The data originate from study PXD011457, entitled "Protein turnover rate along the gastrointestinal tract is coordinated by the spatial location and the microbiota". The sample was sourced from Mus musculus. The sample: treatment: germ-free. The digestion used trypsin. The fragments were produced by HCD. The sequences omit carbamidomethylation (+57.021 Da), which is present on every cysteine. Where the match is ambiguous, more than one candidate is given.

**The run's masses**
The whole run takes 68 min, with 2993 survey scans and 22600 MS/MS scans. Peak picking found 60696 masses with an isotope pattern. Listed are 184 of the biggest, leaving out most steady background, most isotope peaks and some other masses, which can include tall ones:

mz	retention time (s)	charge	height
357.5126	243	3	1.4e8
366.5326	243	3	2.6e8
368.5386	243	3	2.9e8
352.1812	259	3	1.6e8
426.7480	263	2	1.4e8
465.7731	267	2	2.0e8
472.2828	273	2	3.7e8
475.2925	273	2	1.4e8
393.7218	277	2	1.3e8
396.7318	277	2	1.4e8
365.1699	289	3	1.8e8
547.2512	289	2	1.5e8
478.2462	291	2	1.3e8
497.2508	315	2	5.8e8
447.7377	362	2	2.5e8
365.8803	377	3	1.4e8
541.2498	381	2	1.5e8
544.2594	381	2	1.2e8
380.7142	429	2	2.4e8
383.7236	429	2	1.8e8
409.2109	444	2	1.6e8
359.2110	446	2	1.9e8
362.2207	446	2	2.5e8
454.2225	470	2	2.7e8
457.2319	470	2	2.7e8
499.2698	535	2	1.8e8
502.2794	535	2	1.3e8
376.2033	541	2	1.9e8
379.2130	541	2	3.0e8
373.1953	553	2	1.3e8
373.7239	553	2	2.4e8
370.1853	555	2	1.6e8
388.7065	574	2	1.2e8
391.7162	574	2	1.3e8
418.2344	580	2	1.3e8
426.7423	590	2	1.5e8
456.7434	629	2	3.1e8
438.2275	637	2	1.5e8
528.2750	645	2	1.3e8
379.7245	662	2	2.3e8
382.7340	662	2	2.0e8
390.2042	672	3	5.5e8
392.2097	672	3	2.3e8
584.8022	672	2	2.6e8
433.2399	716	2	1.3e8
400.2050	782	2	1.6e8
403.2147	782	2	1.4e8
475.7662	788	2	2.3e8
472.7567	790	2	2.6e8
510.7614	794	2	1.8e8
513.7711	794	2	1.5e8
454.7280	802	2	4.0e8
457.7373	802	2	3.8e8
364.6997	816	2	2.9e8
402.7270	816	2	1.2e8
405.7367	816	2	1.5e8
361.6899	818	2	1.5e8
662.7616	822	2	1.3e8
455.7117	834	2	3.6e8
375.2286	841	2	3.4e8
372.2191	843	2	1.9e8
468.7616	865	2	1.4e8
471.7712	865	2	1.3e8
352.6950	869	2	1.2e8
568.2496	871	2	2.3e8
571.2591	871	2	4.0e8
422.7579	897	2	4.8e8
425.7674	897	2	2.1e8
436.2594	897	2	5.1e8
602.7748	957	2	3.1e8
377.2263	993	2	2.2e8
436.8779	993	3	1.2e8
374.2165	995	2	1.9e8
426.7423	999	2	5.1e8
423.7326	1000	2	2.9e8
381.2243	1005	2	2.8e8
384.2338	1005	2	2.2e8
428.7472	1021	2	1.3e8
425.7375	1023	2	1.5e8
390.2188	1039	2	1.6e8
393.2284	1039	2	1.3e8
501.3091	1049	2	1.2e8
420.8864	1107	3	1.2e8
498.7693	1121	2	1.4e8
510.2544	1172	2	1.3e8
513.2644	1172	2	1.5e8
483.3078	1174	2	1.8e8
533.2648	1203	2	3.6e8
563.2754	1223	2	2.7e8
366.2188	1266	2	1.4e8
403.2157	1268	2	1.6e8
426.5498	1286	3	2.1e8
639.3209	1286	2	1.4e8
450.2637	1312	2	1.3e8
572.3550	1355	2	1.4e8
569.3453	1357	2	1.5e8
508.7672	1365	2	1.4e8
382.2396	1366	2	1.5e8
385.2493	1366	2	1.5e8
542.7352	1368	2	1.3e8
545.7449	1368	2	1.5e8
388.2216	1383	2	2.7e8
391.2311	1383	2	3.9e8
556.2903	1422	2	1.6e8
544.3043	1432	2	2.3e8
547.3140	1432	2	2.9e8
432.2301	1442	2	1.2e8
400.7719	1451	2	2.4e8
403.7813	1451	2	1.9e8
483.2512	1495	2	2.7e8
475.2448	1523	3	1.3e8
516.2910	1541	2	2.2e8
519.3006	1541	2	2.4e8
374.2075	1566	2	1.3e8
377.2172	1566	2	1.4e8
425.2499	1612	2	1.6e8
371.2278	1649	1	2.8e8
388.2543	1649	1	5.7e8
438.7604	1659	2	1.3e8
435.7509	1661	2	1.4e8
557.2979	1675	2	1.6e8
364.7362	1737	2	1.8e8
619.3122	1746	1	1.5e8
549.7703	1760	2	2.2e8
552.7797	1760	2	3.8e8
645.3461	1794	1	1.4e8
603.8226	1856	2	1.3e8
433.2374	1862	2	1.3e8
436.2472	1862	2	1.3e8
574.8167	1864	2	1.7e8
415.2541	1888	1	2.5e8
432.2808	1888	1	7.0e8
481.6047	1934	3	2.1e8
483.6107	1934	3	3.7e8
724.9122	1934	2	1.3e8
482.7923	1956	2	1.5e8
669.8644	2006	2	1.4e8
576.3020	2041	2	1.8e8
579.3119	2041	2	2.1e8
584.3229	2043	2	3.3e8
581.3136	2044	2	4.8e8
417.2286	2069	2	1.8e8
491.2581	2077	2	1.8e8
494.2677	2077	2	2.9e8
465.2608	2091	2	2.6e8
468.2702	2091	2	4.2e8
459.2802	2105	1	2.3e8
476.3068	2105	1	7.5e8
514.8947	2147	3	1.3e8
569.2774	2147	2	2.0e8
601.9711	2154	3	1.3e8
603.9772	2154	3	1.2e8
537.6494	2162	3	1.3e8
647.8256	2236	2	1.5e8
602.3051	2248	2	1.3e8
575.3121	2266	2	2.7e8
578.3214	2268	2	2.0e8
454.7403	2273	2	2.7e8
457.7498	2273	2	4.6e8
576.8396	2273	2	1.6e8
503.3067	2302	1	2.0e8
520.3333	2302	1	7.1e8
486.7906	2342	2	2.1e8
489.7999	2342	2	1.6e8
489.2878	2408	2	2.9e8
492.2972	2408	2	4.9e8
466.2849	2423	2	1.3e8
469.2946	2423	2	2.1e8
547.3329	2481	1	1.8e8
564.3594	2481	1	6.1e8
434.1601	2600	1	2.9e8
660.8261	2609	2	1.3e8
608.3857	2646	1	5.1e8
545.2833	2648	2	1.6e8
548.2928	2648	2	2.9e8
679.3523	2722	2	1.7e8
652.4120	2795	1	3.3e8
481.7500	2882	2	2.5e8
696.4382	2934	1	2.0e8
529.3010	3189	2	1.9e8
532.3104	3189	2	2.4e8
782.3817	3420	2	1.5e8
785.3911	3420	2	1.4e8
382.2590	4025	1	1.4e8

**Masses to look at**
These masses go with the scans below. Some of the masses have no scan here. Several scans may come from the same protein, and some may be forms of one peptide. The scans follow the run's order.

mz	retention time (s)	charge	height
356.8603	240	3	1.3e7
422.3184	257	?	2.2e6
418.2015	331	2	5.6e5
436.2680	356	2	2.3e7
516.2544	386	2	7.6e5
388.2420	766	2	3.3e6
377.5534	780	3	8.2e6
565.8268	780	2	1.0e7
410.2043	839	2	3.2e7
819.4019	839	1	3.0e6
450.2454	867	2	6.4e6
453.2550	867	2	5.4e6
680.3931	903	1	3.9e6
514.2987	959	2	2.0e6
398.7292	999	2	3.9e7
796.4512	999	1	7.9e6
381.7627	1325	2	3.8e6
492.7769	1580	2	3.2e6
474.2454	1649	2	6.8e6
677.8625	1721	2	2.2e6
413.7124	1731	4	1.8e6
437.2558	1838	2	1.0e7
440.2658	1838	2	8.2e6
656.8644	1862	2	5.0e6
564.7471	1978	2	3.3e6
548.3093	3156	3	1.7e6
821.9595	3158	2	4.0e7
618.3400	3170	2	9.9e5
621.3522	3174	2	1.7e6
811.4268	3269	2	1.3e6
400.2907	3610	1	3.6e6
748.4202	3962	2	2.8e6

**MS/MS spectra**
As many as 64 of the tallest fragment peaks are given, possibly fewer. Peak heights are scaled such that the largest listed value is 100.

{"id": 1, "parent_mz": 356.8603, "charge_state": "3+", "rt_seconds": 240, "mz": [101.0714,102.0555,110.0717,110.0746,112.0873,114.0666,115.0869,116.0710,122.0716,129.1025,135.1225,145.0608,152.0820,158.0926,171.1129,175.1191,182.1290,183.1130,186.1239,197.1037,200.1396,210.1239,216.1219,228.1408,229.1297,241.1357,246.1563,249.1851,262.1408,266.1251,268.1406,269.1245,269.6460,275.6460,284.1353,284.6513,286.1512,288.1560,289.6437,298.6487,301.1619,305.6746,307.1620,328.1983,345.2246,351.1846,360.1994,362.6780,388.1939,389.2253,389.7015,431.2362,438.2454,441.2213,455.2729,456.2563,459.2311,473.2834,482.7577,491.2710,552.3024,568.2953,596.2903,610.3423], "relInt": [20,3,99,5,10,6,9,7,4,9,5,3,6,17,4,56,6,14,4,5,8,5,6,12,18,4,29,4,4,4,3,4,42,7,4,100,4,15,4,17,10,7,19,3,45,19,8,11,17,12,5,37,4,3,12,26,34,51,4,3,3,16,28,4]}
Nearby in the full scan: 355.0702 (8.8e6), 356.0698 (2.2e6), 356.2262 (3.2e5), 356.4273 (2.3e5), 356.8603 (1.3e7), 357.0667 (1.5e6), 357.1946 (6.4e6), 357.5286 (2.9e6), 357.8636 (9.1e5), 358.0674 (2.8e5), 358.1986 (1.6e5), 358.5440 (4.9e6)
Likeliest peptide: SGRSAHQVAR
Match confidence: 99%
Other contenders: -
Peak annotations: 101.0714 [Q immonium], 110.0717 [H immonium], 112.0873 [R-NH3 immonium], 145.0608 [b2+], 158.0926 [y1-NH3+], 171.1129 [internal VA], 175.1191 [y1+], 229.1297 [y2-NH3+], 246.1563 [y2+], 266.1251 [internal HQ], 284.1353 [b3-NH3+], 289.6437 [b6-H2O++], 298.6487 [b6++], 301.1619 [b3+], 305.6746 [y5++], 328.1983 [y3-NH3+], 345.2246 [y3+], 351.1846 [prec-NH3+++], 360.1994 [a4+], 362.6780 [b7++], 388.1939 [b4+], 431.2362 [a5+], 441.2213 [b5-H2O+], 455.2729 [y4-H2O+], 456.2563 [y4-NH3+], 459.2311 [b5+], 473.2834 [y4+], 482.7577 [y9-NH3++], 491.2710 [y9++], 568.2953 [a6+], 596.2903 [b6+], 610.3423 [y5+]

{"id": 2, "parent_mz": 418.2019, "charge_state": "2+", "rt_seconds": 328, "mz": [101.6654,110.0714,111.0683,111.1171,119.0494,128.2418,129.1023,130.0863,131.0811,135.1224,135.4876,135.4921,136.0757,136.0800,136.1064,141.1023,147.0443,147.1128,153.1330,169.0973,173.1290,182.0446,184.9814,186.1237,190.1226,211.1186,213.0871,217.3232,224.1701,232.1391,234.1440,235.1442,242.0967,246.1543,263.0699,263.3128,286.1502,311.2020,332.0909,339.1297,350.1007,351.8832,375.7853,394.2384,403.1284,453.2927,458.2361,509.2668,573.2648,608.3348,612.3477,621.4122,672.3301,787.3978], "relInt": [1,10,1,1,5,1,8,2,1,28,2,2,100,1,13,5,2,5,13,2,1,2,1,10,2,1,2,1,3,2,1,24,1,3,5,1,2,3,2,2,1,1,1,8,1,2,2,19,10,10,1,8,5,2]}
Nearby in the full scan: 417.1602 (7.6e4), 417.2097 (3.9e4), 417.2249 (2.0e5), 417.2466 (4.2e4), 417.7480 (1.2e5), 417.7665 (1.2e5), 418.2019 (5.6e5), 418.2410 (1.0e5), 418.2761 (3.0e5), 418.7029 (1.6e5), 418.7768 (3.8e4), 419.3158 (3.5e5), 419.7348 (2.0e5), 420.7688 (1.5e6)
Likeliest peptide: YVDM(ox)SAK(+6)
Match confidence: 99%
Other contenders: -
Peak annotations: 135.1224 [y1-H2O+], 136.0757 [Y immonium], 136.1064 [y1-NH3+], 153.1330 [y1+], 224.1701 [y2+], 235.1442 [a2+], 263.0699 [internal DM(ox)], 311.2020 [y3+], 332.0909 [internal DM(ox)S-H2O], 350.1007 [internal DM(ox)S], 394.2384 [y4-CH4SO+], 458.2361 [y4+], 509.2668 [y5-CH4SO+], 573.2648 [y5+], 608.3348 [y6-CH4SO+], 672.3301 [y6+]

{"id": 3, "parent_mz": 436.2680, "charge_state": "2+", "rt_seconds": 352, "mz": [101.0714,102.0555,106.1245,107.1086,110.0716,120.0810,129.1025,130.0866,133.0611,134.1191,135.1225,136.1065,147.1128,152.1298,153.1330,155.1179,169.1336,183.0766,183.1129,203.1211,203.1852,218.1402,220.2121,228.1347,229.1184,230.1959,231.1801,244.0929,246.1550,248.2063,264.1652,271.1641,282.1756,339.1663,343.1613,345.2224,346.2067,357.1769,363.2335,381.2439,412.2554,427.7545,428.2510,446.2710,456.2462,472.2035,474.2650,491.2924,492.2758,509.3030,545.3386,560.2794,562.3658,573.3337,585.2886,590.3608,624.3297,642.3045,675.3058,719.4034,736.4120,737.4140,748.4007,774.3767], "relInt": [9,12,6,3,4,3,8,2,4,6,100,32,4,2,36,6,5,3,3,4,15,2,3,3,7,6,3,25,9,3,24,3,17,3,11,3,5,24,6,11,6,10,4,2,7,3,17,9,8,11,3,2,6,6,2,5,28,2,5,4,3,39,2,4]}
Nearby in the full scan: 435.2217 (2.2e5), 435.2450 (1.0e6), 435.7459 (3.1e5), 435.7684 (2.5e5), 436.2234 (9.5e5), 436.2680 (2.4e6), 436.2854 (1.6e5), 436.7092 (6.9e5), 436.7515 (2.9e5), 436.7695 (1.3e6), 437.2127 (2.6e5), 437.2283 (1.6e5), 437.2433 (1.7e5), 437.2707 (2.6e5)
Likeliest peptide: K(+6)LDQVEK(+6)
Match confidence: 99%
Other contenders: -
Peak annotations: 101.0714 [Q immonium], 102.0555 [E immonium], 135.1225 [y1-H2O+], 136.1065 [y1-NH3+], 153.1330 [y1+], 220.2121 [a2+], 228.1347 [internal QV], 229.1184 [internal LD], 230.1959 [b2-H2O+], 231.1801 [b2-NH3+], 244.0929 [internal DQ], 248.2063 [b2+], 264.1652 [y2-H2O+], 282.1756 [y2+], 343.1613 [internal DQV], 345.2224 [b3-H2O+], 346.2067 [b3-NH3+], 357.1769 [internal LDQ], 363.2335 [b3+], 381.2439 [y3+], 427.7545 [prec-NH3++], 456.2462 [internal LDQV], 472.2035 [internal DQVE], 474.2650 [b4-NH3+], 491.2924 [b4+], 492.2758 [y4-NH3+], 509.3030 [y4+], 562.3658 [a5+], 573.3337 [b5-NH3+], 590.3608 [b5+], 624.3297 [y5+], 719.4034 [b6+], 737.4140 [y6+]

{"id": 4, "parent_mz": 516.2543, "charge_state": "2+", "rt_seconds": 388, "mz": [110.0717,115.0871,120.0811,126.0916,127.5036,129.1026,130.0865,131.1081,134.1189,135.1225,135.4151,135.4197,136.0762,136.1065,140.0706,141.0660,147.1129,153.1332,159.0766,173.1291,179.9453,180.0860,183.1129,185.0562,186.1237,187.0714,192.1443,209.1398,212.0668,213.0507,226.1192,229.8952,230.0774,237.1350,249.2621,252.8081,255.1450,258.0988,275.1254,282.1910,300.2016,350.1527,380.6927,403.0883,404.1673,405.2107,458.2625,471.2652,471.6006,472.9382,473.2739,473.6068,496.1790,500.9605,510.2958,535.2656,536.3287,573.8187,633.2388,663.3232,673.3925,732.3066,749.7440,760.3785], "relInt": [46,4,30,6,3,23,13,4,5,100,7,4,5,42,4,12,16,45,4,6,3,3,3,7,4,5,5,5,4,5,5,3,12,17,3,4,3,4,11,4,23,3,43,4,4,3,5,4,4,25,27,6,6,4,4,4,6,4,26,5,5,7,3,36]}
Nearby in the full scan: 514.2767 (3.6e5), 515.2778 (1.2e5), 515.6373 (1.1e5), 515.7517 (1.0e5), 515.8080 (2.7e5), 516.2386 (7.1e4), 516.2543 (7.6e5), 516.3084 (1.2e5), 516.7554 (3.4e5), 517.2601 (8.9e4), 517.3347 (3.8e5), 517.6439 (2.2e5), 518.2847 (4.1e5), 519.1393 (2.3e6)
Likeliest peptide: DNEHHVFK(+6)
Match confidence: 99%
Other contenders: -
Peak annotations: 110.0717 [H immonium], 120.0811 [F immonium], 135.1225 [y1-H2O+], 136.1065 [y1-NH3+], 153.1332 [y1+], 212.0668 [b2-H2O+], 213.0507 [b2-NH3+], 230.0774 [b2+], 282.1910 [y2-H2O+], 300.2016 [y2+], 404.1673 [internal EHH], 496.1790 [b4+], 536.3287 [y4+], 633.2388 [b5+], 673.3925 [y5+], 732.3066 [b6+]

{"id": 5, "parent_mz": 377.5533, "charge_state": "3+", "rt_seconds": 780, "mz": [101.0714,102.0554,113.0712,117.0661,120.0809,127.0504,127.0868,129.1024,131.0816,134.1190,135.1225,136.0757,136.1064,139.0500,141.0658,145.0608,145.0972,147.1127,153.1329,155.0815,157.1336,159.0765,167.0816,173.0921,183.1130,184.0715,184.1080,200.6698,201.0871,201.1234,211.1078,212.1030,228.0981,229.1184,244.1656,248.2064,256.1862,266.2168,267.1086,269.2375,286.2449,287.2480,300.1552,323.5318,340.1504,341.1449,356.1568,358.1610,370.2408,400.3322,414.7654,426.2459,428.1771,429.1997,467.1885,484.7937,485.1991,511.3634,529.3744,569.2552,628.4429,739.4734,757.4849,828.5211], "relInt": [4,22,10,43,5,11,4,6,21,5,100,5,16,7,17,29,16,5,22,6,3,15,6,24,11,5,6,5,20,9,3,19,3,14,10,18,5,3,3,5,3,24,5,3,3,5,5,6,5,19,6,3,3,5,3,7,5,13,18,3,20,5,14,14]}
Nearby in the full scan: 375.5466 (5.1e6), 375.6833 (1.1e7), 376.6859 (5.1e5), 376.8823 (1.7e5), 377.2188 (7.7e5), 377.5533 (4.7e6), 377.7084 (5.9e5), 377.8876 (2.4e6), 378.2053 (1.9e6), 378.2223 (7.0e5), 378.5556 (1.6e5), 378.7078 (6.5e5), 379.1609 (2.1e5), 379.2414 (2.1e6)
Likeliest peptide: GSGTAEVELK(+6)K(+6)
Match confidence: 99%
Other contenders: -
Peak annotations: 102.0554 [E immonium], 117.0661 [a2+], 127.0504 [b2-H2O+], 135.1225 [y1-H2O+], 136.1064 [y1-NH3+], 145.0608 [b2+], 153.1329 [y1+], 184.0715 [b3-H2O+], 200.6698 [y3++], 256.1862 [y4-H2O++], 269.2375 [y2-H2O+], 287.2480 [y2+], 300.1552 [internal AEV], 340.1504 [internal EVE-H2O], 356.1568 [b5-H2O+], 358.1610 [internal EVE], 370.2408 [y6-H2O++], 400.3322 [y3+], 414.7654 [y7++], 429.1997 [internal AEVE], 484.7937 [y9-H2O++], 485.1991 [b6-H2O+], 511.3634 [y4-H2O+], 529.3744 [y4+], 628.4429 [y5+], 739.4734 [y6-H2O+], 757.4849 [y6+], 828.5211 [y7+]

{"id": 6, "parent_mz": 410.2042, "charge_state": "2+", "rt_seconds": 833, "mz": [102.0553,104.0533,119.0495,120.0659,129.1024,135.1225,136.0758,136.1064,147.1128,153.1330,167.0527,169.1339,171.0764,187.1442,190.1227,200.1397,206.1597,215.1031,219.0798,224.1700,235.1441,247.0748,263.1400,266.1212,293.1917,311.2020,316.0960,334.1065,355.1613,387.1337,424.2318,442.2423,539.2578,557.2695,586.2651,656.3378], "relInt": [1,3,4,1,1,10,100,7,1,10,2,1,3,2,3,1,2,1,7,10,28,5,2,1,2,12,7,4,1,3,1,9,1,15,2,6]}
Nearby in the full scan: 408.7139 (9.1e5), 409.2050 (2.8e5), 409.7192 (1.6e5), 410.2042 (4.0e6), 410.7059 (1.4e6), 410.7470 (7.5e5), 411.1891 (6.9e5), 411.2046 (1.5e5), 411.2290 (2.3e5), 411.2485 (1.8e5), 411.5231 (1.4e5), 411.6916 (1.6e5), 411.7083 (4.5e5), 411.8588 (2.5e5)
Compared with scan 2, this peptide measures about 16.00 Da lighter. The peaks in common include that scan's y1+, y2+ and y3+. Moved by the same mass: scan 2's y4+ to 442.2423, y5+ to 557.2695, y6+ to 656.3378.
Likeliest peptide: YVDMSAK(+6)
Match confidence: 99%
Other contenders: -
Peak annotations: 104.0533 [M immonium], 135.1225 [y1-H2O+], 136.0758 [Y immonium], 136.1064 [y1-NH3+], 153.1330 [y1+], 206.1597 [y2-H2O+], 215.1031 [internal VD], 219.0798 [internal MS], 224.1700 [y2+], 235.1441 [a2+], 247.0748 [internal DM], 263.1400 [b2+], 293.1917 [y3-H2O+], 311.2020 [y3+], 316.0960 [internal DMS-H2O], 334.1065 [internal DMS], 424.2318 [y4-H2O+], 442.2423 [y4+], 539.2578 [y5-H2O+], 557.2695 [y5+], 656.3378 [y6+]

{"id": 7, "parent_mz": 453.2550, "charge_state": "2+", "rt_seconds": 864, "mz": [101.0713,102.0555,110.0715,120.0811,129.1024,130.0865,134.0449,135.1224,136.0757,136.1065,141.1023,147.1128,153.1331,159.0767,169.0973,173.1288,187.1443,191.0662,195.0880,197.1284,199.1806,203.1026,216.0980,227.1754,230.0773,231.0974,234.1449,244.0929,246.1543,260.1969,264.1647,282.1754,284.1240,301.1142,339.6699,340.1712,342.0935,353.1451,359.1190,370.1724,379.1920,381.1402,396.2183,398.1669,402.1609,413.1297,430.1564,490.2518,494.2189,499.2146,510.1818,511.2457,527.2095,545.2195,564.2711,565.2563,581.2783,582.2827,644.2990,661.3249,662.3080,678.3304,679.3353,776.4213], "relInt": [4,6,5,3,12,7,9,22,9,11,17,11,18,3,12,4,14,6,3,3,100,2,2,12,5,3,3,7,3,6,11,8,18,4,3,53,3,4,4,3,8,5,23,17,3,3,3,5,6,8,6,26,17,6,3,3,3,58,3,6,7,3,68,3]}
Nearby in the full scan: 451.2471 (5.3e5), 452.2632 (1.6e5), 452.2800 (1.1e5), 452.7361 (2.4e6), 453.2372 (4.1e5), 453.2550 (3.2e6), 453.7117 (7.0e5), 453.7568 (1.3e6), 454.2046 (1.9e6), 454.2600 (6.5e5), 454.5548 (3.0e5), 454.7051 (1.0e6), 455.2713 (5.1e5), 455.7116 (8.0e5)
Likeliest peptide: LIPADNEK(+6)
Match confidence: 99%
Other contenders: -
Peak annotations: 102.0555 [E immonium], 135.1224 [y1-H2O+], 136.1065 [y1-NH3+], 141.1023 [internal PA-CO], 153.1331 [y1+], 169.0973 [internal PA], 199.1806 [a2+], 216.0980 [internal NE-CO], 227.1754 [b2+], 230.0773 [internal DN], 244.0929 [internal NE], 264.1647 [y2-H2O+], 282.1754 [y2+], 284.1240 [internal PAD], 301.1142 [internal ADN], 340.1712 [y6++], 359.1190 [internal DNE], 379.1920 [y3-NH3+], 396.2183 [y3+], 398.1669 [internal PADN], 430.1564 [internal ADNE], 494.2189 [y4-NH3+], 511.2457 [y4+], 527.2095 [internal PADNE], 564.2711 [y5-H2O+], 565.2563 [y5-NH3+], 582.2827 [y5+], 661.3249 [y6-H2O+], 662.3080 [y6-NH3+], 679.3353 [y6+]

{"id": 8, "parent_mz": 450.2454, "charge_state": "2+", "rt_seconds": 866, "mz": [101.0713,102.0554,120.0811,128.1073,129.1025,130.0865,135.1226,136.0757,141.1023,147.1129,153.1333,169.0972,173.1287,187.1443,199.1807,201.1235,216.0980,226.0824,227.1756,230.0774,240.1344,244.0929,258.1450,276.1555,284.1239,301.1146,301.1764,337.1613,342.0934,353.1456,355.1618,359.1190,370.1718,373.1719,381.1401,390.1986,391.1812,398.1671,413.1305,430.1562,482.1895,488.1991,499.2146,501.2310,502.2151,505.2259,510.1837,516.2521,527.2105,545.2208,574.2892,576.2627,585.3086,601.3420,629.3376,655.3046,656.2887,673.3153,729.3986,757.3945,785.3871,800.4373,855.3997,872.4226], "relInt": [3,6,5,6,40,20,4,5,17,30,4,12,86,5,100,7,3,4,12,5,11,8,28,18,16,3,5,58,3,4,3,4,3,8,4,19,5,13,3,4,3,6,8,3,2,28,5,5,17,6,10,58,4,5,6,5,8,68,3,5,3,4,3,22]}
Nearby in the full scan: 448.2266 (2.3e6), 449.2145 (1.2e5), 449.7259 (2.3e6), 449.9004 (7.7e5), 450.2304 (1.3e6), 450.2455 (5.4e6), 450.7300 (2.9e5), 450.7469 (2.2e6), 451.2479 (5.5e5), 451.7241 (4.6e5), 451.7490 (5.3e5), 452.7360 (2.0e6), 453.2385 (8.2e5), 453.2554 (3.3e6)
Relative to scan 7, the neutral mass is about 6.02 Da lighter. Shared peaks include scan 7's b2+. Shifted by that mass: scan 7's y1+ to 147.1129, y2+ to 276.1555, y3+ to 390.1986, y4+ to 505.2259, y5+ to 576.2627.
Likeliest peptide: LIPADNEK
Match confidence: 99%
Other contenders: -
Peak annotations: 102.0554 [E immonium], 129.1025 [y1-H2O+], 130.0865 [y1-NH3+], 141.1023 [internal PA-CO], 147.1129 [y1+], 169.0972 [internal PA], 199.1807 [a2+], 216.0980 [internal NE-CO], 226.0824 [internal NE-H2O], 227.1756 [b2+], 230.0774 [internal DN], 244.0929 [internal NE], 258.1450 [y2-H2O+], 276.1555 [y2+], 284.1239 [internal PAD], 301.1146 [internal ADN], 337.1613 [y6++], 359.1190 [internal DNE], 373.1719 [y3-NH3+], 390.1986 [y3+], 398.1671 [internal PADN], 430.1562 [internal ADNE], 488.1991 [y4-NH3+], 505.2259 [y4+], 527.2105 [internal PADNE], 576.2627 [y5+], 655.3046 [y6-H2O+], 656.2887 [y6-NH3+], 673.3153 [y6+]

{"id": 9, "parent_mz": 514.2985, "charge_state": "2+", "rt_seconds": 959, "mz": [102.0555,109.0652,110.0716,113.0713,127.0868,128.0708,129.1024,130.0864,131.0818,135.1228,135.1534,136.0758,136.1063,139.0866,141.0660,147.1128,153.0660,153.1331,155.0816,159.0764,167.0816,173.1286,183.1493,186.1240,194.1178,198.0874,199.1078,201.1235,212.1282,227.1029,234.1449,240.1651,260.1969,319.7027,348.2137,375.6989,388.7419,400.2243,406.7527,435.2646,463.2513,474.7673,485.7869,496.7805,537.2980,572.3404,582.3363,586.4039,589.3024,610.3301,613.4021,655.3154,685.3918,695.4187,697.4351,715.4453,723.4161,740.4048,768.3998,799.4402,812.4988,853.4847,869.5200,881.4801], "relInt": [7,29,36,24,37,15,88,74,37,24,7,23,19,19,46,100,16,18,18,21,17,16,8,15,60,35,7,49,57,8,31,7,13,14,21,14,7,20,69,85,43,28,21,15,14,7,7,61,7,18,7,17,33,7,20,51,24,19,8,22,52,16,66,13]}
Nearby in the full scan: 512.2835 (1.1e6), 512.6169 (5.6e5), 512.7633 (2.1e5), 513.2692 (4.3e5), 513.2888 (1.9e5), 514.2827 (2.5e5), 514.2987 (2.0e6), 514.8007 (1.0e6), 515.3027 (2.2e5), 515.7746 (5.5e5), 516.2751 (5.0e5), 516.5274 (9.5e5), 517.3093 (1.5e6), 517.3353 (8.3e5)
Likeliest peptide: GTGPEGRIIK
Match confidence: 99%
Other contenders: -
Peak annotations: 102.0555 [E immonium], 127.0868 [internal GP-CO], 129.1024 [y1-H2O+], 130.0864 [y1-NH3+], 131.0818 [a2+], 141.0660 [b2-H2O+], 147.1128 [y1+], 155.0816 [internal GP], 159.0764 [b2+], 198.0874 [b3-H2O+], 199.1078 [internal PE-CO], 227.1029 [internal PE], 260.1969 [y2+], 375.6989 [b8-H2O++], 406.7527 [y7++], 435.2646 [y8++], 485.7869 [y9++], 586.4039 [y5+], 655.3154 [b7+], 697.4351 [y6-H2O+], 715.4453 [y6+], 740.4048 [a8+], 768.3998 [b8+], 812.4988 [y7+], 853.4847 [a9+], 869.5200 [y8+], 881.4801 [b9+]

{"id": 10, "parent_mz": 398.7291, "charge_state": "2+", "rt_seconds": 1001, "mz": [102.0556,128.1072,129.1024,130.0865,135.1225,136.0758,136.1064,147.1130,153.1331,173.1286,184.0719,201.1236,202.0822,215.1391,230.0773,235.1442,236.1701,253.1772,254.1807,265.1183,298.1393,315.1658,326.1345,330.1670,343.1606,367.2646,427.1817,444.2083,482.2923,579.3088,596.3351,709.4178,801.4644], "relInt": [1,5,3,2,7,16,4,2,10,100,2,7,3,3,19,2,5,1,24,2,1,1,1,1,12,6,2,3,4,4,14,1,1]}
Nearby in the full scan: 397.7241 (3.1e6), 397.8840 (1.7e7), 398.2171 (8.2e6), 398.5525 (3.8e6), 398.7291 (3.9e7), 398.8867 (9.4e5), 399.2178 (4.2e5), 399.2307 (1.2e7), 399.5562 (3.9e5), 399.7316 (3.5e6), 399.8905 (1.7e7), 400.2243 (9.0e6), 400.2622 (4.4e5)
Likeliest peptide: SLNDITK(+6)
Match confidence: 99%
Other contenders: -
Peak annotations: 135.1225 [y1-H2O+], 136.1064 [y1-NH3+], 153.1331 [y1+], 173.1286 [a2+], 201.1236 [b2+], 202.0822 [internal ND-CO], 215.1391 [internal IT], 230.0773 [internal ND], 236.1701 [y2-H2O+], 254.1807 [y2+], 298.1393 [b3-NH3+], 315.1658 [b3+], 330.1670 [internal DIT], 343.1606 [internal LND], 367.2646 [y3+], 444.2083 [internal NDIT], 482.2923 [y4+], 579.3088 [y5-NH3+], 596.3351 [y5+], 709.4178 [y6+]

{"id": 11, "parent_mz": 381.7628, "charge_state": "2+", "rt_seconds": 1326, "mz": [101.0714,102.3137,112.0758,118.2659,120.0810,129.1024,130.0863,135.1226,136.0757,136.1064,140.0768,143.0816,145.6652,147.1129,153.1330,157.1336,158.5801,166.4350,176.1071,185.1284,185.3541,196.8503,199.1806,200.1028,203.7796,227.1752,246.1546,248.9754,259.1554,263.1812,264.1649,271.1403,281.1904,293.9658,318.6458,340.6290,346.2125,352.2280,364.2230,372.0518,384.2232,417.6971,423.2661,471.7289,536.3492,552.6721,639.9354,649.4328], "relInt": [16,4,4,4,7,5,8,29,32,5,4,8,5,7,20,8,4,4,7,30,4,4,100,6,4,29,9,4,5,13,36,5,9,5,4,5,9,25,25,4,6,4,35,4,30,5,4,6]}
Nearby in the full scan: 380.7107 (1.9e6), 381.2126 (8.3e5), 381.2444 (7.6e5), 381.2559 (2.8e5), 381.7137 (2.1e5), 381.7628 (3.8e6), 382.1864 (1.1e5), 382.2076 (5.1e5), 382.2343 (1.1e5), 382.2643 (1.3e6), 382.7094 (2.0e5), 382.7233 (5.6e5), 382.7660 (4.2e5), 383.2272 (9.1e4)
Likeliest peptide: LLIAAQK(+6)
Match confidence: 99%
Other contenders: -
Peak annotations: 101.0714 [Q immonium], 135.1226 [y1-H2O+], 136.1064 [y1-NH3+], 143.0816 [internal AA], 153.1330 [y1+], 157.1336 [internal IA-CO], 185.1284 [internal IA], 199.1806 [a2+], 200.1028 [internal AQ], 227.1752 [b2+], 263.1812 [y2-H2O+], 264.1649 [y2-NH3+], 271.1403 [internal AAQ], 281.1904 [y2+], 352.2280 [y3+], 384.2232 [internal IAAQ], 423.2661 [y4+], 536.3492 [y5+], 649.4328 [y6+]

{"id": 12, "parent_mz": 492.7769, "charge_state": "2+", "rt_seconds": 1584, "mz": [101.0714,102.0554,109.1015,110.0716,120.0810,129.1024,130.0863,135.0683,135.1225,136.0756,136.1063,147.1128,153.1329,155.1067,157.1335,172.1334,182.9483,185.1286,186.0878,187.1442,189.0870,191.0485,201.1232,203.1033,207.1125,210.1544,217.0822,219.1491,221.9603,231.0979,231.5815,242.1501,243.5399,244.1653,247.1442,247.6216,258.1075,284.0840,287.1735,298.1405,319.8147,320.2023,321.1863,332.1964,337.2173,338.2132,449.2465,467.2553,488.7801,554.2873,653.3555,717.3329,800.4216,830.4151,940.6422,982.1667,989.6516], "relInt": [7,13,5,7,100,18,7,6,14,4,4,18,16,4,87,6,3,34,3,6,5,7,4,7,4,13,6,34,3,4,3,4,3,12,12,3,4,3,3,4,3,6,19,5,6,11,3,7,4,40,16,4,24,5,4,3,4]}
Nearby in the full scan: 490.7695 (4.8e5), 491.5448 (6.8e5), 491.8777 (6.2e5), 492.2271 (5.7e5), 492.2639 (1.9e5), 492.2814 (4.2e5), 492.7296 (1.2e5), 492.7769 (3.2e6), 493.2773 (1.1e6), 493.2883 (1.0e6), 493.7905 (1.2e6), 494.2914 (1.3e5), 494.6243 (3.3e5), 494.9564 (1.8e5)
Likeliest peptide: ALFVSEQGK(+6)
Match confidence: 99%
Other contenders: -
Peak annotations: 101.0714 [Q immonium], 102.0554 [E immonium], 120.0810 [F immonium], 135.1225 [y1-H2O+], 136.1063 [y1-NH3+], 153.1329 [y1+], 157.1335 [a2+], 185.1286 [b2+], 186.0878 [internal QG], 189.0870 [internal SE-CO], 210.1544 [y2+], 217.0822 [internal SE], 219.1491 [internal FV-CO], 247.1442 [internal FV], 258.1075 [internal EQ], 320.2023 [y3-H2O+], 321.1863 [y3-NH3+], 332.1964 [b3+], 338.2132 [y3+], 449.2465 [y4-H2O+], 467.2553 [y4+], 554.2873 [y5+], 653.3555 [y6+], 800.4216 [y7+]

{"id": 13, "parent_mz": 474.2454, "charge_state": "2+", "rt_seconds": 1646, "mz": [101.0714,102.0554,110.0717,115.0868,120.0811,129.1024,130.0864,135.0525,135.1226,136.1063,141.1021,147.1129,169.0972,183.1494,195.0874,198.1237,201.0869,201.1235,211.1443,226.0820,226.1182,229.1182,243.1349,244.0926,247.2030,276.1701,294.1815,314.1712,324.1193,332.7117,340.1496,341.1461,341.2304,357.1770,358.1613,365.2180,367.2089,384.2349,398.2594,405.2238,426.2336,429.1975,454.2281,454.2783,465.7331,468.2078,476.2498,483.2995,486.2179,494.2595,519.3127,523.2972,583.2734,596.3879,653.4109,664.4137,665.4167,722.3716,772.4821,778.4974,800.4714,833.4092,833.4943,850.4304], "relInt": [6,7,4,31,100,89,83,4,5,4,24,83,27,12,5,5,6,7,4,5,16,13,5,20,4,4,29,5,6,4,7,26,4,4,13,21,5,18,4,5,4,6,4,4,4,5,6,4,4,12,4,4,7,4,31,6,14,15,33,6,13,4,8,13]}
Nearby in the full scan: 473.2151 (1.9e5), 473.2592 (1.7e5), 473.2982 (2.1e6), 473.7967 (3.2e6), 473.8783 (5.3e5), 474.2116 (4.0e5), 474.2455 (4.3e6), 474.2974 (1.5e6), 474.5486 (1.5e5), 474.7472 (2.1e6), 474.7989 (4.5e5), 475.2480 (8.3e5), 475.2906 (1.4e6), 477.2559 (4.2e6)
Likeliest peptide: PQDIEAFK
Match confidence: 99%
Other contenders: -
Peak annotations: 101.0714 [Q immonium], 102.0554 [E immonium], 120.0811 [F immonium], 129.1024 [y1-H2O+], 130.0864 [y1-NH3+], 147.1129 [y1+], 198.1237 [a2+], 201.0869 [internal EA], 201.1235 [internal DI-CO], 226.1182 [b2+], 229.1182 [internal DI], 243.1349 [internal IE], 244.0926 [internal QD], 276.1701 [y2-H2O+], 294.1815 [y2+], 314.1712 [internal IEA], 324.1193 [b3-NH3+], 340.1496 [internal DIE-H2O], 341.1461 [b3+], 357.1770 [internal QDI], 358.1613 [internal DIE], 365.2180 [y3+], 426.2336 [a4+], 429.1975 [internal DIEA], 454.2281 [b4+], 465.7331 [prec-NH3++], 476.2498 [y4-H2O+], 486.2179 [internal QDIE], 494.2595 [y4+], 583.2734 [b5+], 722.3716 [y6+], 833.4092 [y7-NH3+], 850.4304 [y7+]

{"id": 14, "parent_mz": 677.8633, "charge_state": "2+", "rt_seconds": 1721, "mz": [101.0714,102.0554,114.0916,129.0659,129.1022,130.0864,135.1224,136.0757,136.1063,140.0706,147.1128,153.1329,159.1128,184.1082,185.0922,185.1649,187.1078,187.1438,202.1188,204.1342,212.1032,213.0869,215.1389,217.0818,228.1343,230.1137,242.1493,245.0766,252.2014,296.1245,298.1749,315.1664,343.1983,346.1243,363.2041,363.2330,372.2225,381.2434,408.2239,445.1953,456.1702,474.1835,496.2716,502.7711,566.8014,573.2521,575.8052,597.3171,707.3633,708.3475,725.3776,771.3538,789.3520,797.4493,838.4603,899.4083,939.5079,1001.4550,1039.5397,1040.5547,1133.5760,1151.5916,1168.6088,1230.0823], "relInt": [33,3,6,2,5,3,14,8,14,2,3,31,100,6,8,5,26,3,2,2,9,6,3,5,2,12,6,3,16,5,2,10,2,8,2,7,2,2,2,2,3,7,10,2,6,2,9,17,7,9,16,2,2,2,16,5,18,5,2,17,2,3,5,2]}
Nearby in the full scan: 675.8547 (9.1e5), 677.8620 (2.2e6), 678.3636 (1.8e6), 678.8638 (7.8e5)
Likeliest peptide: SVQTTLQTDEVK(+6)
Match confidence: 99%
Other contenders: -
Peak annotations: 101.0714 [Q immonium], 102.0554 [E immonium], 135.1224 [y1-H2O+], 136.1063 [y1-NH3+], 153.1329 [y1+], 159.1128 [a2+], 187.1078 [b2+], 187.1438 [internal TL-CO], 202.1188 [internal QT-CO], 212.1032 [internal QT-H2O], 215.1389 [internal TL], 217.0818 [internal TD], 228.1343 [internal VQ], 230.1137 [internal QT], 242.1493 [internal LQ], 245.0766 [internal DE], 252.2014 [y2+], 315.1664 [b3+], 343.1983 [internal TLQ], 346.1243 [internal TDE], 363.2330 [y3-H2O+], 381.2434 [y3+], 445.1953 [internal TDEV], 474.1835 [internal QTDE], 496.2716 [y4+], 575.8052 [y10-H2O++], 597.3171 [y5+], 707.3633 [y6-H2O+], 708.3475 [y6-NH3+], 725.3776 [y6+], 838.4603 [y7+], 939.5079 [y8+], 1040.5547 [y9+], 1151.5916 [y10-NH3+], 1168.6088 [y10+]

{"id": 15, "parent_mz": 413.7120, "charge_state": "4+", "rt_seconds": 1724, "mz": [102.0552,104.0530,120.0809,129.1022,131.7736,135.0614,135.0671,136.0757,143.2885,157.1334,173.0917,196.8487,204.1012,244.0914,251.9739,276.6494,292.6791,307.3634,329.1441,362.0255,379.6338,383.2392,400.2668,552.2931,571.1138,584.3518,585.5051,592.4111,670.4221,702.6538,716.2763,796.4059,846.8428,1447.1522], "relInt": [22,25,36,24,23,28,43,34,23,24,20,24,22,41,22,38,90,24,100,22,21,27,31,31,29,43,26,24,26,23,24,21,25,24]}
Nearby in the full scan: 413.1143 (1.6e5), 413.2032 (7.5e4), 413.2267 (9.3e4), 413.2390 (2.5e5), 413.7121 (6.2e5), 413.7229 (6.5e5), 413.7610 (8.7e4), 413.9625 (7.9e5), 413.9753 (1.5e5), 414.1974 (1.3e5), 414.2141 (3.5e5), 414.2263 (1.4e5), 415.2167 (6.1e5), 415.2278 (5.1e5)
Likeliest peptide: no confident match

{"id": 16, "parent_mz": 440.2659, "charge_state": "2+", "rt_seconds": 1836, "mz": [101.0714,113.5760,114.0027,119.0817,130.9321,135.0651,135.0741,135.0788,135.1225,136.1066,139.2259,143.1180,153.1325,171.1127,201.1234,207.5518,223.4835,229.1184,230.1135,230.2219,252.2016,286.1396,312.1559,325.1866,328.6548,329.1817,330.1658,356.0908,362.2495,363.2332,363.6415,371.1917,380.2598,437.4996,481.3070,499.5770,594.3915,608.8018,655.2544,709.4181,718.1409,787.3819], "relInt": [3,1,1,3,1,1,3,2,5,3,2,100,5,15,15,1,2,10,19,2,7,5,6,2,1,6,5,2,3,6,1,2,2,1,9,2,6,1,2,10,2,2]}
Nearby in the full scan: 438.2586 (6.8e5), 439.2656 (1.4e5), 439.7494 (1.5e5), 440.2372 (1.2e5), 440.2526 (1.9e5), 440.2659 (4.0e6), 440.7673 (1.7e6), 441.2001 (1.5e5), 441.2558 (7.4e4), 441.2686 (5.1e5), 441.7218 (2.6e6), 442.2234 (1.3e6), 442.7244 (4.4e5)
Likeliest peptide: GIDLTQVK(+6)
Match confidence: 99%
Other contenders: -
Peak annotations: 101.0714 [Q immonium], 135.1225 [y1-H2O+], 136.1066 [y1-NH3+], 143.1180 [a2+], 153.1325 [y1+], 171.1127 [b2+], 201.1234 [internal ID-CO], 229.1184 [internal ID], 230.1135 [internal TQ], 252.2016 [y2+], 286.1396 [b3+], 312.1559 [internal DLT-H2O], 329.1817 [internal TQV], 330.1658 [internal DLT], 362.2495 [y3-H2O+], 363.2332 [y3-NH3+], 380.2598 [y3+], 481.3070 [y4+], 594.3915 [y5+], 709.4181 [y6+]

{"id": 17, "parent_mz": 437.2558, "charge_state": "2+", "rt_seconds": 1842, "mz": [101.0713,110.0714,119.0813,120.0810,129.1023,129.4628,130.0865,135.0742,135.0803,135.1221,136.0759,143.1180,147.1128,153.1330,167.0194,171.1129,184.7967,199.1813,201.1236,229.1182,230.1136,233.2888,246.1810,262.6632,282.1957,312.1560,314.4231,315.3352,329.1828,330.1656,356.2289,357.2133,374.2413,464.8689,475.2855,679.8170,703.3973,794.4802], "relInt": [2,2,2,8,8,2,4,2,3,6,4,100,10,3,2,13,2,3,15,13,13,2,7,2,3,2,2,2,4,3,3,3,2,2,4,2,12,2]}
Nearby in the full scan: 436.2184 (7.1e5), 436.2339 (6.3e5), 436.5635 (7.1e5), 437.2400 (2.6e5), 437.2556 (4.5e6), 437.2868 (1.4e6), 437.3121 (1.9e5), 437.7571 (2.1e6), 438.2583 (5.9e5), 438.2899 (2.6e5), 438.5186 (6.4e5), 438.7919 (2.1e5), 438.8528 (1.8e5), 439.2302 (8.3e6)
Relative to scan 16, this peptide measures about 6.02 Da lighter. The peaks in common include that scan's b2+. Moved by the same mass: that scan's y1+ to 147.1128, y2+ to 246.1810, y3+ to 374.2413, y4+ to 475.2855, y6+ to 703.3973.
Likeliest peptide: GIDLTQVK
Match confidence: 99%
Other contenders: -
Peak annotations: 101.0713 [Q immonium], 129.1023 [y1-H2O+], 130.0865 [y1-NH3+], 143.1180 [a2+], 147.1128 [y1+], 171.1129 [b2+], 201.1236 [internal ID-CO], 229.1182 [internal ID], 230.1136 [internal TQ], 246.1810 [y2+], 312.1560 [internal DLT-H2O], 329.1828 [internal TQV], 330.1656 [internal DLT], 356.2289 [y3-H2O+], 357.2133 [y3-NH3+], 374.2413 [y3+], 475.2855 [y4+], 703.3973 [y6+]

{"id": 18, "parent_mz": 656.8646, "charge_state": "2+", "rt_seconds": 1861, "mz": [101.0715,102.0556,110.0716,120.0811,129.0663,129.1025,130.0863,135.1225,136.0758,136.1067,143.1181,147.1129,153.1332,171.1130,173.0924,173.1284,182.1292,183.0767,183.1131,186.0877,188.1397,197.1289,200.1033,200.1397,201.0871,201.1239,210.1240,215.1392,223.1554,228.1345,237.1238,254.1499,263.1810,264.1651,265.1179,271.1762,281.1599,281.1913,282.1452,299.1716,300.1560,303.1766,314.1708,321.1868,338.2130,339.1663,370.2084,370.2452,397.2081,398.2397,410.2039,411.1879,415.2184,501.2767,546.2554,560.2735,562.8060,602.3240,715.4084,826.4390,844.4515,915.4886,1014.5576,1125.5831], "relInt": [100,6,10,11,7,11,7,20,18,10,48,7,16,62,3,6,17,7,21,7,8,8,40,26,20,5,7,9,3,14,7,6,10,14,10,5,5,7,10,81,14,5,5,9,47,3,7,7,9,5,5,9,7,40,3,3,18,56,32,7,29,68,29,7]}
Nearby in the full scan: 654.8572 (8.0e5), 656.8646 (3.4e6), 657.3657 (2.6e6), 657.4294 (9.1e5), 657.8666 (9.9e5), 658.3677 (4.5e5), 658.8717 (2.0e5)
Likeliest peptide: VAQVAEITYGQK(+6)
Match confidence: 99%
Other contenders: -
Peak annotations: 101.0715 [Q immonium], 102.0556 [E immonium], 135.1225 [y1-H2O+], 136.0758 [Y immonium], 136.1067 [y1-NH3+], 143.1181 [a2+], 153.1332 [y1+], 171.1130 [b2+], 173.0924 [internal AE-CO], 183.0767 [internal AE-H2O], 186.0877 [internal GQ], 197.1289 [internal IT-H2O], 200.1033 [internal AQ], 200.1397 [internal QV-CO], 201.0871 [internal AE], 215.1392 [internal IT], 228.1345 [internal QV], 237.1238 [internal TY-CO], 263.1810 [y2-H2O+], 264.1651 [y2-NH3+], 265.1179 [internal TY], 271.1762 [a3+], 281.1599 [b3-H2O+], 281.1913 [y2+], 282.1452 [b3-NH3+], 299.1716 [b3+], 300.1560 [internal VAE], 314.1708 [internal AEI], 321.1868 [y3-NH3+], 338.2130 [y3+], 370.2084 [internal AQVA], 370.2452 [a4+], 398.2397 [b4+], 415.2184 [internal AEIT], 501.2767 [y4+], 562.8060 [y10-H2O++], 602.3240 [y5+], 715.4084 [y6+], 826.4390 [y7-H2O+], 844.4515 [y7+], 915.4886 [y8+], 1014.5576 [y9+], 1125.5831 [y10-NH3+]

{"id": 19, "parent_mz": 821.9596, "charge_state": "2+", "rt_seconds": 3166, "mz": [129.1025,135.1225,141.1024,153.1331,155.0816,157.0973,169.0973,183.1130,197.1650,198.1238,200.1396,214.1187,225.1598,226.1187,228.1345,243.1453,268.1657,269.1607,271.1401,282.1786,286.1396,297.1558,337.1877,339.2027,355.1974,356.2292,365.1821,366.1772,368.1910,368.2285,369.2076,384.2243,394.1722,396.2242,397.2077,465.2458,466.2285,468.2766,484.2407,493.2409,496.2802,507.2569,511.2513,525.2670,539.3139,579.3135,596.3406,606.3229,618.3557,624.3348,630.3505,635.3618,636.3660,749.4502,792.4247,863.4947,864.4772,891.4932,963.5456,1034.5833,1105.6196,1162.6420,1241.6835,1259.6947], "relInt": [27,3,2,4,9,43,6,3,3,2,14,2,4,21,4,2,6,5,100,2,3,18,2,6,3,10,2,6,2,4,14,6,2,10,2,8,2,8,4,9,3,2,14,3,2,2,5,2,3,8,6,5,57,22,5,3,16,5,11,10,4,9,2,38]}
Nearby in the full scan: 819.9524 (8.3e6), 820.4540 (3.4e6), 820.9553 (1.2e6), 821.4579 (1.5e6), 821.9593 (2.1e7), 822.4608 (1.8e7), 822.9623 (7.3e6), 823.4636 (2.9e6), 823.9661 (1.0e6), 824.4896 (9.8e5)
Likeliest peptide: GVNLPGAAVDLPAVSEK(+6)
Match confidence: 99%
Other contenders: -
Peak annotations: 129.1025 [a2+], 135.1225 [y1-H2O+], 141.1024 [internal PA-CO], 153.1331 [y1+], 155.0816 [internal PG], 157.0973 [b2+], 169.0973 [internal PA], 200.1396 [internal NL-CO], 214.1187 [internal VN], 226.1187 [internal PGA], 228.1345 [internal NL], 243.1453 [a3+], 268.1657 [internal LPG], 271.1401 [b3+], 282.1786 [y2+], 286.1396 [internal AVD], 297.1558 [internal PGAA], 339.2027 [internal LPGA], 355.1974 [internal PAVS], 356.2292 [a4+], 369.2076 [y3+], 384.2243 [b4+], 396.2242 [internal PGAAV], 397.2077 [internal DLPA], 468.2766 [y4+], 484.2407 [internal PAVSE], 511.2513 [internal PGAAVD], 539.3139 [y5+], 618.3557 [y6-H2O+], 630.3505 [y13++], 636.3660 [y6+], 749.4502 [y7+], 864.4772 [y8+], 963.5456 [y9+], 1034.5833 [y10+], 1105.6196 [y11+], 1162.6420 [y12+], 1241.6835 [y13-H2O+], 1259.6947 [y13+]

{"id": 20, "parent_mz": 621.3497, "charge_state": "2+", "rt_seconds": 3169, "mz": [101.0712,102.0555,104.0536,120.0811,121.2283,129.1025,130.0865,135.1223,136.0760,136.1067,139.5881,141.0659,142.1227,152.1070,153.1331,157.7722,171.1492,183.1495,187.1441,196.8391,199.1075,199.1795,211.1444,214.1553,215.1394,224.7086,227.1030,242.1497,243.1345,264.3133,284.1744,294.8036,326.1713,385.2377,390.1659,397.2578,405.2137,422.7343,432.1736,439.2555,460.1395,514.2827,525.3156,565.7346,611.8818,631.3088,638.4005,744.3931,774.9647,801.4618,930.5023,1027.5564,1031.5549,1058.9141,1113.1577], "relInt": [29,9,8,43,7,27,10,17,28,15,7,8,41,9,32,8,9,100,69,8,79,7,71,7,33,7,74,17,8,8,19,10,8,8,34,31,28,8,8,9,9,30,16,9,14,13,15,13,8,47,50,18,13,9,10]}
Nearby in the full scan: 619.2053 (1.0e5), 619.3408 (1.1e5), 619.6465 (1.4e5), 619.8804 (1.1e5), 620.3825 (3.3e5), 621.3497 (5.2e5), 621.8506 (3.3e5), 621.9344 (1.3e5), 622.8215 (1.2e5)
Likeliest peptide: LTPEYLQLMK(+6)
Match confidence: 99%
Other contenders: -
Peak annotations: 101.0712 [Q immonium], 102.0555 [E immonium], 104.0536 [M immonium], 135.1223 [y1-H2O+], 136.0760 [Y immonium], 136.1067 [y1-NH3+], 153.1331 [y1+], 187.1441 [a2+], 215.1394 [b2+], 284.1744 [y2+], 390.1659 [internal PEY], 397.2578 [y3+], 405.2137 [internal YLQ], 514.2827 [y8++], 525.3156 [y4+], 631.3088 [internal PEYLQ], 638.4005 [y5+], 744.3931 [internal PEYLQL], 801.4618 [y6+], 930.5023 [y7+], 1027.5564 [y8+]

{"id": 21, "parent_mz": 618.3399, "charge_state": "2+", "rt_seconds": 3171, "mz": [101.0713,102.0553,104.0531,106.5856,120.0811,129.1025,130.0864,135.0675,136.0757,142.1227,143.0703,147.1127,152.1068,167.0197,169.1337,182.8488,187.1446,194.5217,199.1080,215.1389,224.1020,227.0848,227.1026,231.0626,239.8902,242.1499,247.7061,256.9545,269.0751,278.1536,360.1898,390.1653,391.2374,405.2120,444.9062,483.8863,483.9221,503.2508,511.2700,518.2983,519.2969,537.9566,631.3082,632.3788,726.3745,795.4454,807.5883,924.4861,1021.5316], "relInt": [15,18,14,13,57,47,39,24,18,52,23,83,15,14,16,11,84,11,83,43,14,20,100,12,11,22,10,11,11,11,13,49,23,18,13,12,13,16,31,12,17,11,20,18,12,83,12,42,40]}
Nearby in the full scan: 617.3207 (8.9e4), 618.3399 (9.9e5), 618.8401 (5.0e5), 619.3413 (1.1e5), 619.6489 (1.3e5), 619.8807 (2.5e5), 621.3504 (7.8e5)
Compared with scan 20, this peptide measures about 6.02 Da lighter. Recurring here: that scan's b2+. Moved by the same mass: scan 20's y1+ to 147.1127, y2+ to 278.1536, y3+ to 391.2374, y4+ to 519.2969, y5+ to 632.3788.
Likeliest peptide: LTPEYLQLMK
Match confidence: 99%
Other contenders: -
Peak annotations: 101.0713 [Q immonium], 102.0553 [E immonium], 104.0531 [M immonium], 129.1025 [y1-H2O+], 130.0864 [y1-NH3+], 136.0757 [Y immonium], 147.1127 [y1+], 187.1446 [a2+], 199.1080 [internal TP], 215.1389 [b2+], 227.1026 [internal PE], 242.1499 [internal LQ], 278.1536 [y2+], 390.1653 [internal PEY], 391.2374 [y3+], 405.2120 [internal YLQ], 503.2508 [internal PEYL], 511.2700 [y8++], 518.2983 [internal YLQL], 519.2969 [y4+], 631.3082 [internal PEYLQ], 632.3788 [y5+], 795.4454 [y6+], 924.4861 [y7+], 1021.5316 [y8+]

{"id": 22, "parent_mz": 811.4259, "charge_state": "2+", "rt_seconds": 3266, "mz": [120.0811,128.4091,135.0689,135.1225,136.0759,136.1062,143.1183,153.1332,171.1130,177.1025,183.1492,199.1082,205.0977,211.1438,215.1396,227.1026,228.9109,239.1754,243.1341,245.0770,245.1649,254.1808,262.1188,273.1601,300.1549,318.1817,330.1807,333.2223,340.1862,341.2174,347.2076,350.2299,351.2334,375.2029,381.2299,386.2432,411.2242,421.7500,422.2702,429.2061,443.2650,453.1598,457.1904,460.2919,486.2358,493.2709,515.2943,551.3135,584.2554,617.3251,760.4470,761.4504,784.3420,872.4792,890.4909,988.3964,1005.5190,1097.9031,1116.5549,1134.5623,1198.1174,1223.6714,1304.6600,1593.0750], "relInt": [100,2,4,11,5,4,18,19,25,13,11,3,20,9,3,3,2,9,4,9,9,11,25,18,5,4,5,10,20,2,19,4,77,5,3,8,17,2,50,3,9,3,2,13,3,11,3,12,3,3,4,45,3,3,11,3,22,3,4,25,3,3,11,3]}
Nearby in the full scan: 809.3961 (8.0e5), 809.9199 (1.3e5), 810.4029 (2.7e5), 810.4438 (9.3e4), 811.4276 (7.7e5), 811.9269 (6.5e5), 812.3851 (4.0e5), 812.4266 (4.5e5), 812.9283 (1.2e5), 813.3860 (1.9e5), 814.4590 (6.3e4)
Likeliest peptide: LGFGLEDEPLEAPTK(+6)
Match confidence: 99%
Other contenders: -
Peak annotations: 120.0811 [F immonium], 135.1225 [y1-H2O+], 136.1062 [y1-NH3+], 143.1183 [a2+], 153.1332 [y1+], 171.1130 [b2+], 177.1025 [internal GF-CO], 183.1492 [internal PL-CO], 199.1082 [internal PT], 205.0977 [internal GF], 211.1438 [internal PL], 215.1396 [internal LE-CO], 227.1026 [internal EP], 243.1341 [internal LE], 245.0770 [internal ED], 254.1808 [y2+], 262.1188 [internal GFG], 300.1549 [internal GLE], 318.1817 [b3+], 333.2223 [y3-H2O+], 340.1862 [internal EPL], 347.2076 [a4+], 351.2334 [y3+], 375.2029 [b4+], 381.2299 [y7++], 411.2242 [internal PLEA], 422.2702 [y4+], 551.3135 [y5+], 617.3251 [b6+], 761.4504 [y7+], 872.4792 [y8-H2O+], 890.4909 [y8+], 1005.5190 [y9+], 1116.5549 [y10-H2O+], 1134.5623 [y10+], 1304.6600 [y12+]

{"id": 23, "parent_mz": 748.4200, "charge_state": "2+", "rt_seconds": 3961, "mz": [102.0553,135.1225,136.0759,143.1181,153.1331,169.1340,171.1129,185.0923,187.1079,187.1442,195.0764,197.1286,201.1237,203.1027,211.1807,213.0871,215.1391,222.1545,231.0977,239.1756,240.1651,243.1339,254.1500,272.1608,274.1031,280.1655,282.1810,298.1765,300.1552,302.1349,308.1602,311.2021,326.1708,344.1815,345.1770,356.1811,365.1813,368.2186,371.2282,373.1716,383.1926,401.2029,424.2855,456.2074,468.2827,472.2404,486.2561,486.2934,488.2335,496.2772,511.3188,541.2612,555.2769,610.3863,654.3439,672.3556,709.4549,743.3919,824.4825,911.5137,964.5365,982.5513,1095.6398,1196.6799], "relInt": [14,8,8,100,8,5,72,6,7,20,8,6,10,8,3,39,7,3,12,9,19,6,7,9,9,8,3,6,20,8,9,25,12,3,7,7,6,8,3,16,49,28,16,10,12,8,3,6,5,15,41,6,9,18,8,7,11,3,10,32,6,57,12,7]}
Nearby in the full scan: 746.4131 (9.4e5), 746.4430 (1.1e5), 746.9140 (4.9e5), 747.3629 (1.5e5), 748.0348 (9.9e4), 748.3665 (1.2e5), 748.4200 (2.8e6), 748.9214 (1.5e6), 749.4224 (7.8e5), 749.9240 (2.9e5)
Likeliest peptide: GLETIASDVVSLASK(+6)
Match confidence: 99%
Other contenders: -
Peak annotations: 102.0553 [E immonium], 135.1225 [y1-H2O+], 143.1181 [a2+], 153.1331 [y1+], 171.1129 [b2+], 187.1079 [internal VS], 187.1442 [internal TI-CO], 197.1286 [internal TI-H2O], 201.1237 [internal SL], 203.1027 [internal ET-CO], 213.0871 [internal ET-H2O], 215.1391 [internal TI], 222.1545 [y2-H2O+], 231.0977 [internal ET], 240.1651 [y2+], 243.1339 [internal LE], 272.1608 [a3+], 274.1031 [internal ASD], 300.1552 [b3+], 302.1349 [internal SDV], 311.2021 [y3+], 326.1708 [internal LET-H2O], 344.1815 [internal LET], 371.2282 [internal VSLA], 373.1716 [internal ASDV], 383.1926 [b4-H2O+], 401.2029 [b4+], 424.2855 [y4+], 496.2772 [b5-H2O+], 511.3188 [y5+], 610.3863 [y6+], 654.3439 [b7-H2O+], 672.3556 [b7+], 709.4549 [y7+], 824.4825 [y8+], 911.5137 [y9+], 964.5365 [y10-H2O+], 982.5513 [y10+], 1095.6398 [y11+], 1196.6799 [y12+]

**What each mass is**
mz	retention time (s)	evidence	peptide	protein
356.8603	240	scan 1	SGRSAHQVAR	Pkm
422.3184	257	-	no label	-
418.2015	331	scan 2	YVDM(ox)SAK(+6)	Atp5po
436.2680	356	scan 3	K(+6)LDQVEK(+6)	Atp5po
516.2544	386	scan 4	DNEHHVFK(+6)	Cfb
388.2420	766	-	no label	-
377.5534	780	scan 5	GSGTAEVELK(+6)K(+6)	Pkm
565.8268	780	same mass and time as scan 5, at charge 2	GSGTAEVELK(+6)K(+6)	Pkm
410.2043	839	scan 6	YVDMSAK(+6)	Atp5po
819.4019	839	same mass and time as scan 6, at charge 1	YVDMSAK(+6)	Atp5po
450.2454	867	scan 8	LIPADNEK	Dlat
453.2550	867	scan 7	LIPADNEK(+6)	Dlat
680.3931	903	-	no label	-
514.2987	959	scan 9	GTGPEGRIIK	Dlat
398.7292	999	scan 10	SLNDITK(+6)	Atp5po
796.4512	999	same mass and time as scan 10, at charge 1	SLNDITK(+6)	Atp5po
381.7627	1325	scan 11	LLIAAQK(+6)	Erlin2 (or a close relative)
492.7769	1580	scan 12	ALFVSEQGK(+6)	Cfb
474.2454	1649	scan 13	PQDIEAFK	Dlat
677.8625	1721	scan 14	SVQTTLQTDEVK(+6)	Erlin2 (or a close relative)
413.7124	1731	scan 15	no label	-
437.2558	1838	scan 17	GIDLTQVK	Dlat
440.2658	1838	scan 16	GIDLTQVK(+6)	Dlat
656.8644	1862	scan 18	VAQVAEITYGQK(+6)	Erlin2
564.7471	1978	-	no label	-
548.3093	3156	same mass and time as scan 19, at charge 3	GVNLPGAAVDLPAVSEK(+6)	Pkm
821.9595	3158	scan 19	GVNLPGAAVDLPAVSEK(+6)	Pkm
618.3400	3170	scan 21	LTPEYLQLMK	Erlin2
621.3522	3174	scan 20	LTPEYLQLMK(+6)	Erlin2
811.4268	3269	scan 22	LGFGLEDEPLEAPTK(+6)	Erlin2
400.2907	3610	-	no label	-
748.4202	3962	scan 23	GLETIASDVVSLASK(+6)	Dlat

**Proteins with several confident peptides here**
- Scans 1, 5 and 19: 3 peptides of Pyruvate kinase PKM (Pkm, P52480). These scans cover residues 126-136, 208-224 and 434-443 of its 531 residues.
- Scans 2, 3, 6 and 10: 3 peptides of ATP synthase peripheral stalk subunit OSCP, mitochondrial (Atp5po, Q9DB20). These scans cover residues 54-60, 91-97 and 193-199 of its 213 residues.
- Scans 4 and 12: 2 peptides of Complement factor B (Cfb, P04186). These scans cover residues 444-451 and 627-635 of its 761 residues.
- Scans 7, 8, 9, 13, 16, 17 and 23: 5 peptides of Dihydrolipoyllysine-residue acetyltransferase component of pyruvate dehydrogenase complex, mitochondrial (Dlat, Q8BMF4). These scans cover residues 169-176, 364-381, 528-542 and 592-599 of its 642 residues.
- Scans 11, 14, 18, 20, 21 and 22: 5 peptides of Erlin-2 (Erlin2, Q8BFZ9). These scans cover residues 61-72, 193-199, 221-232, 276-285 and 324-338 of its 340 residues. 2 of the peptides could also come from a close relative.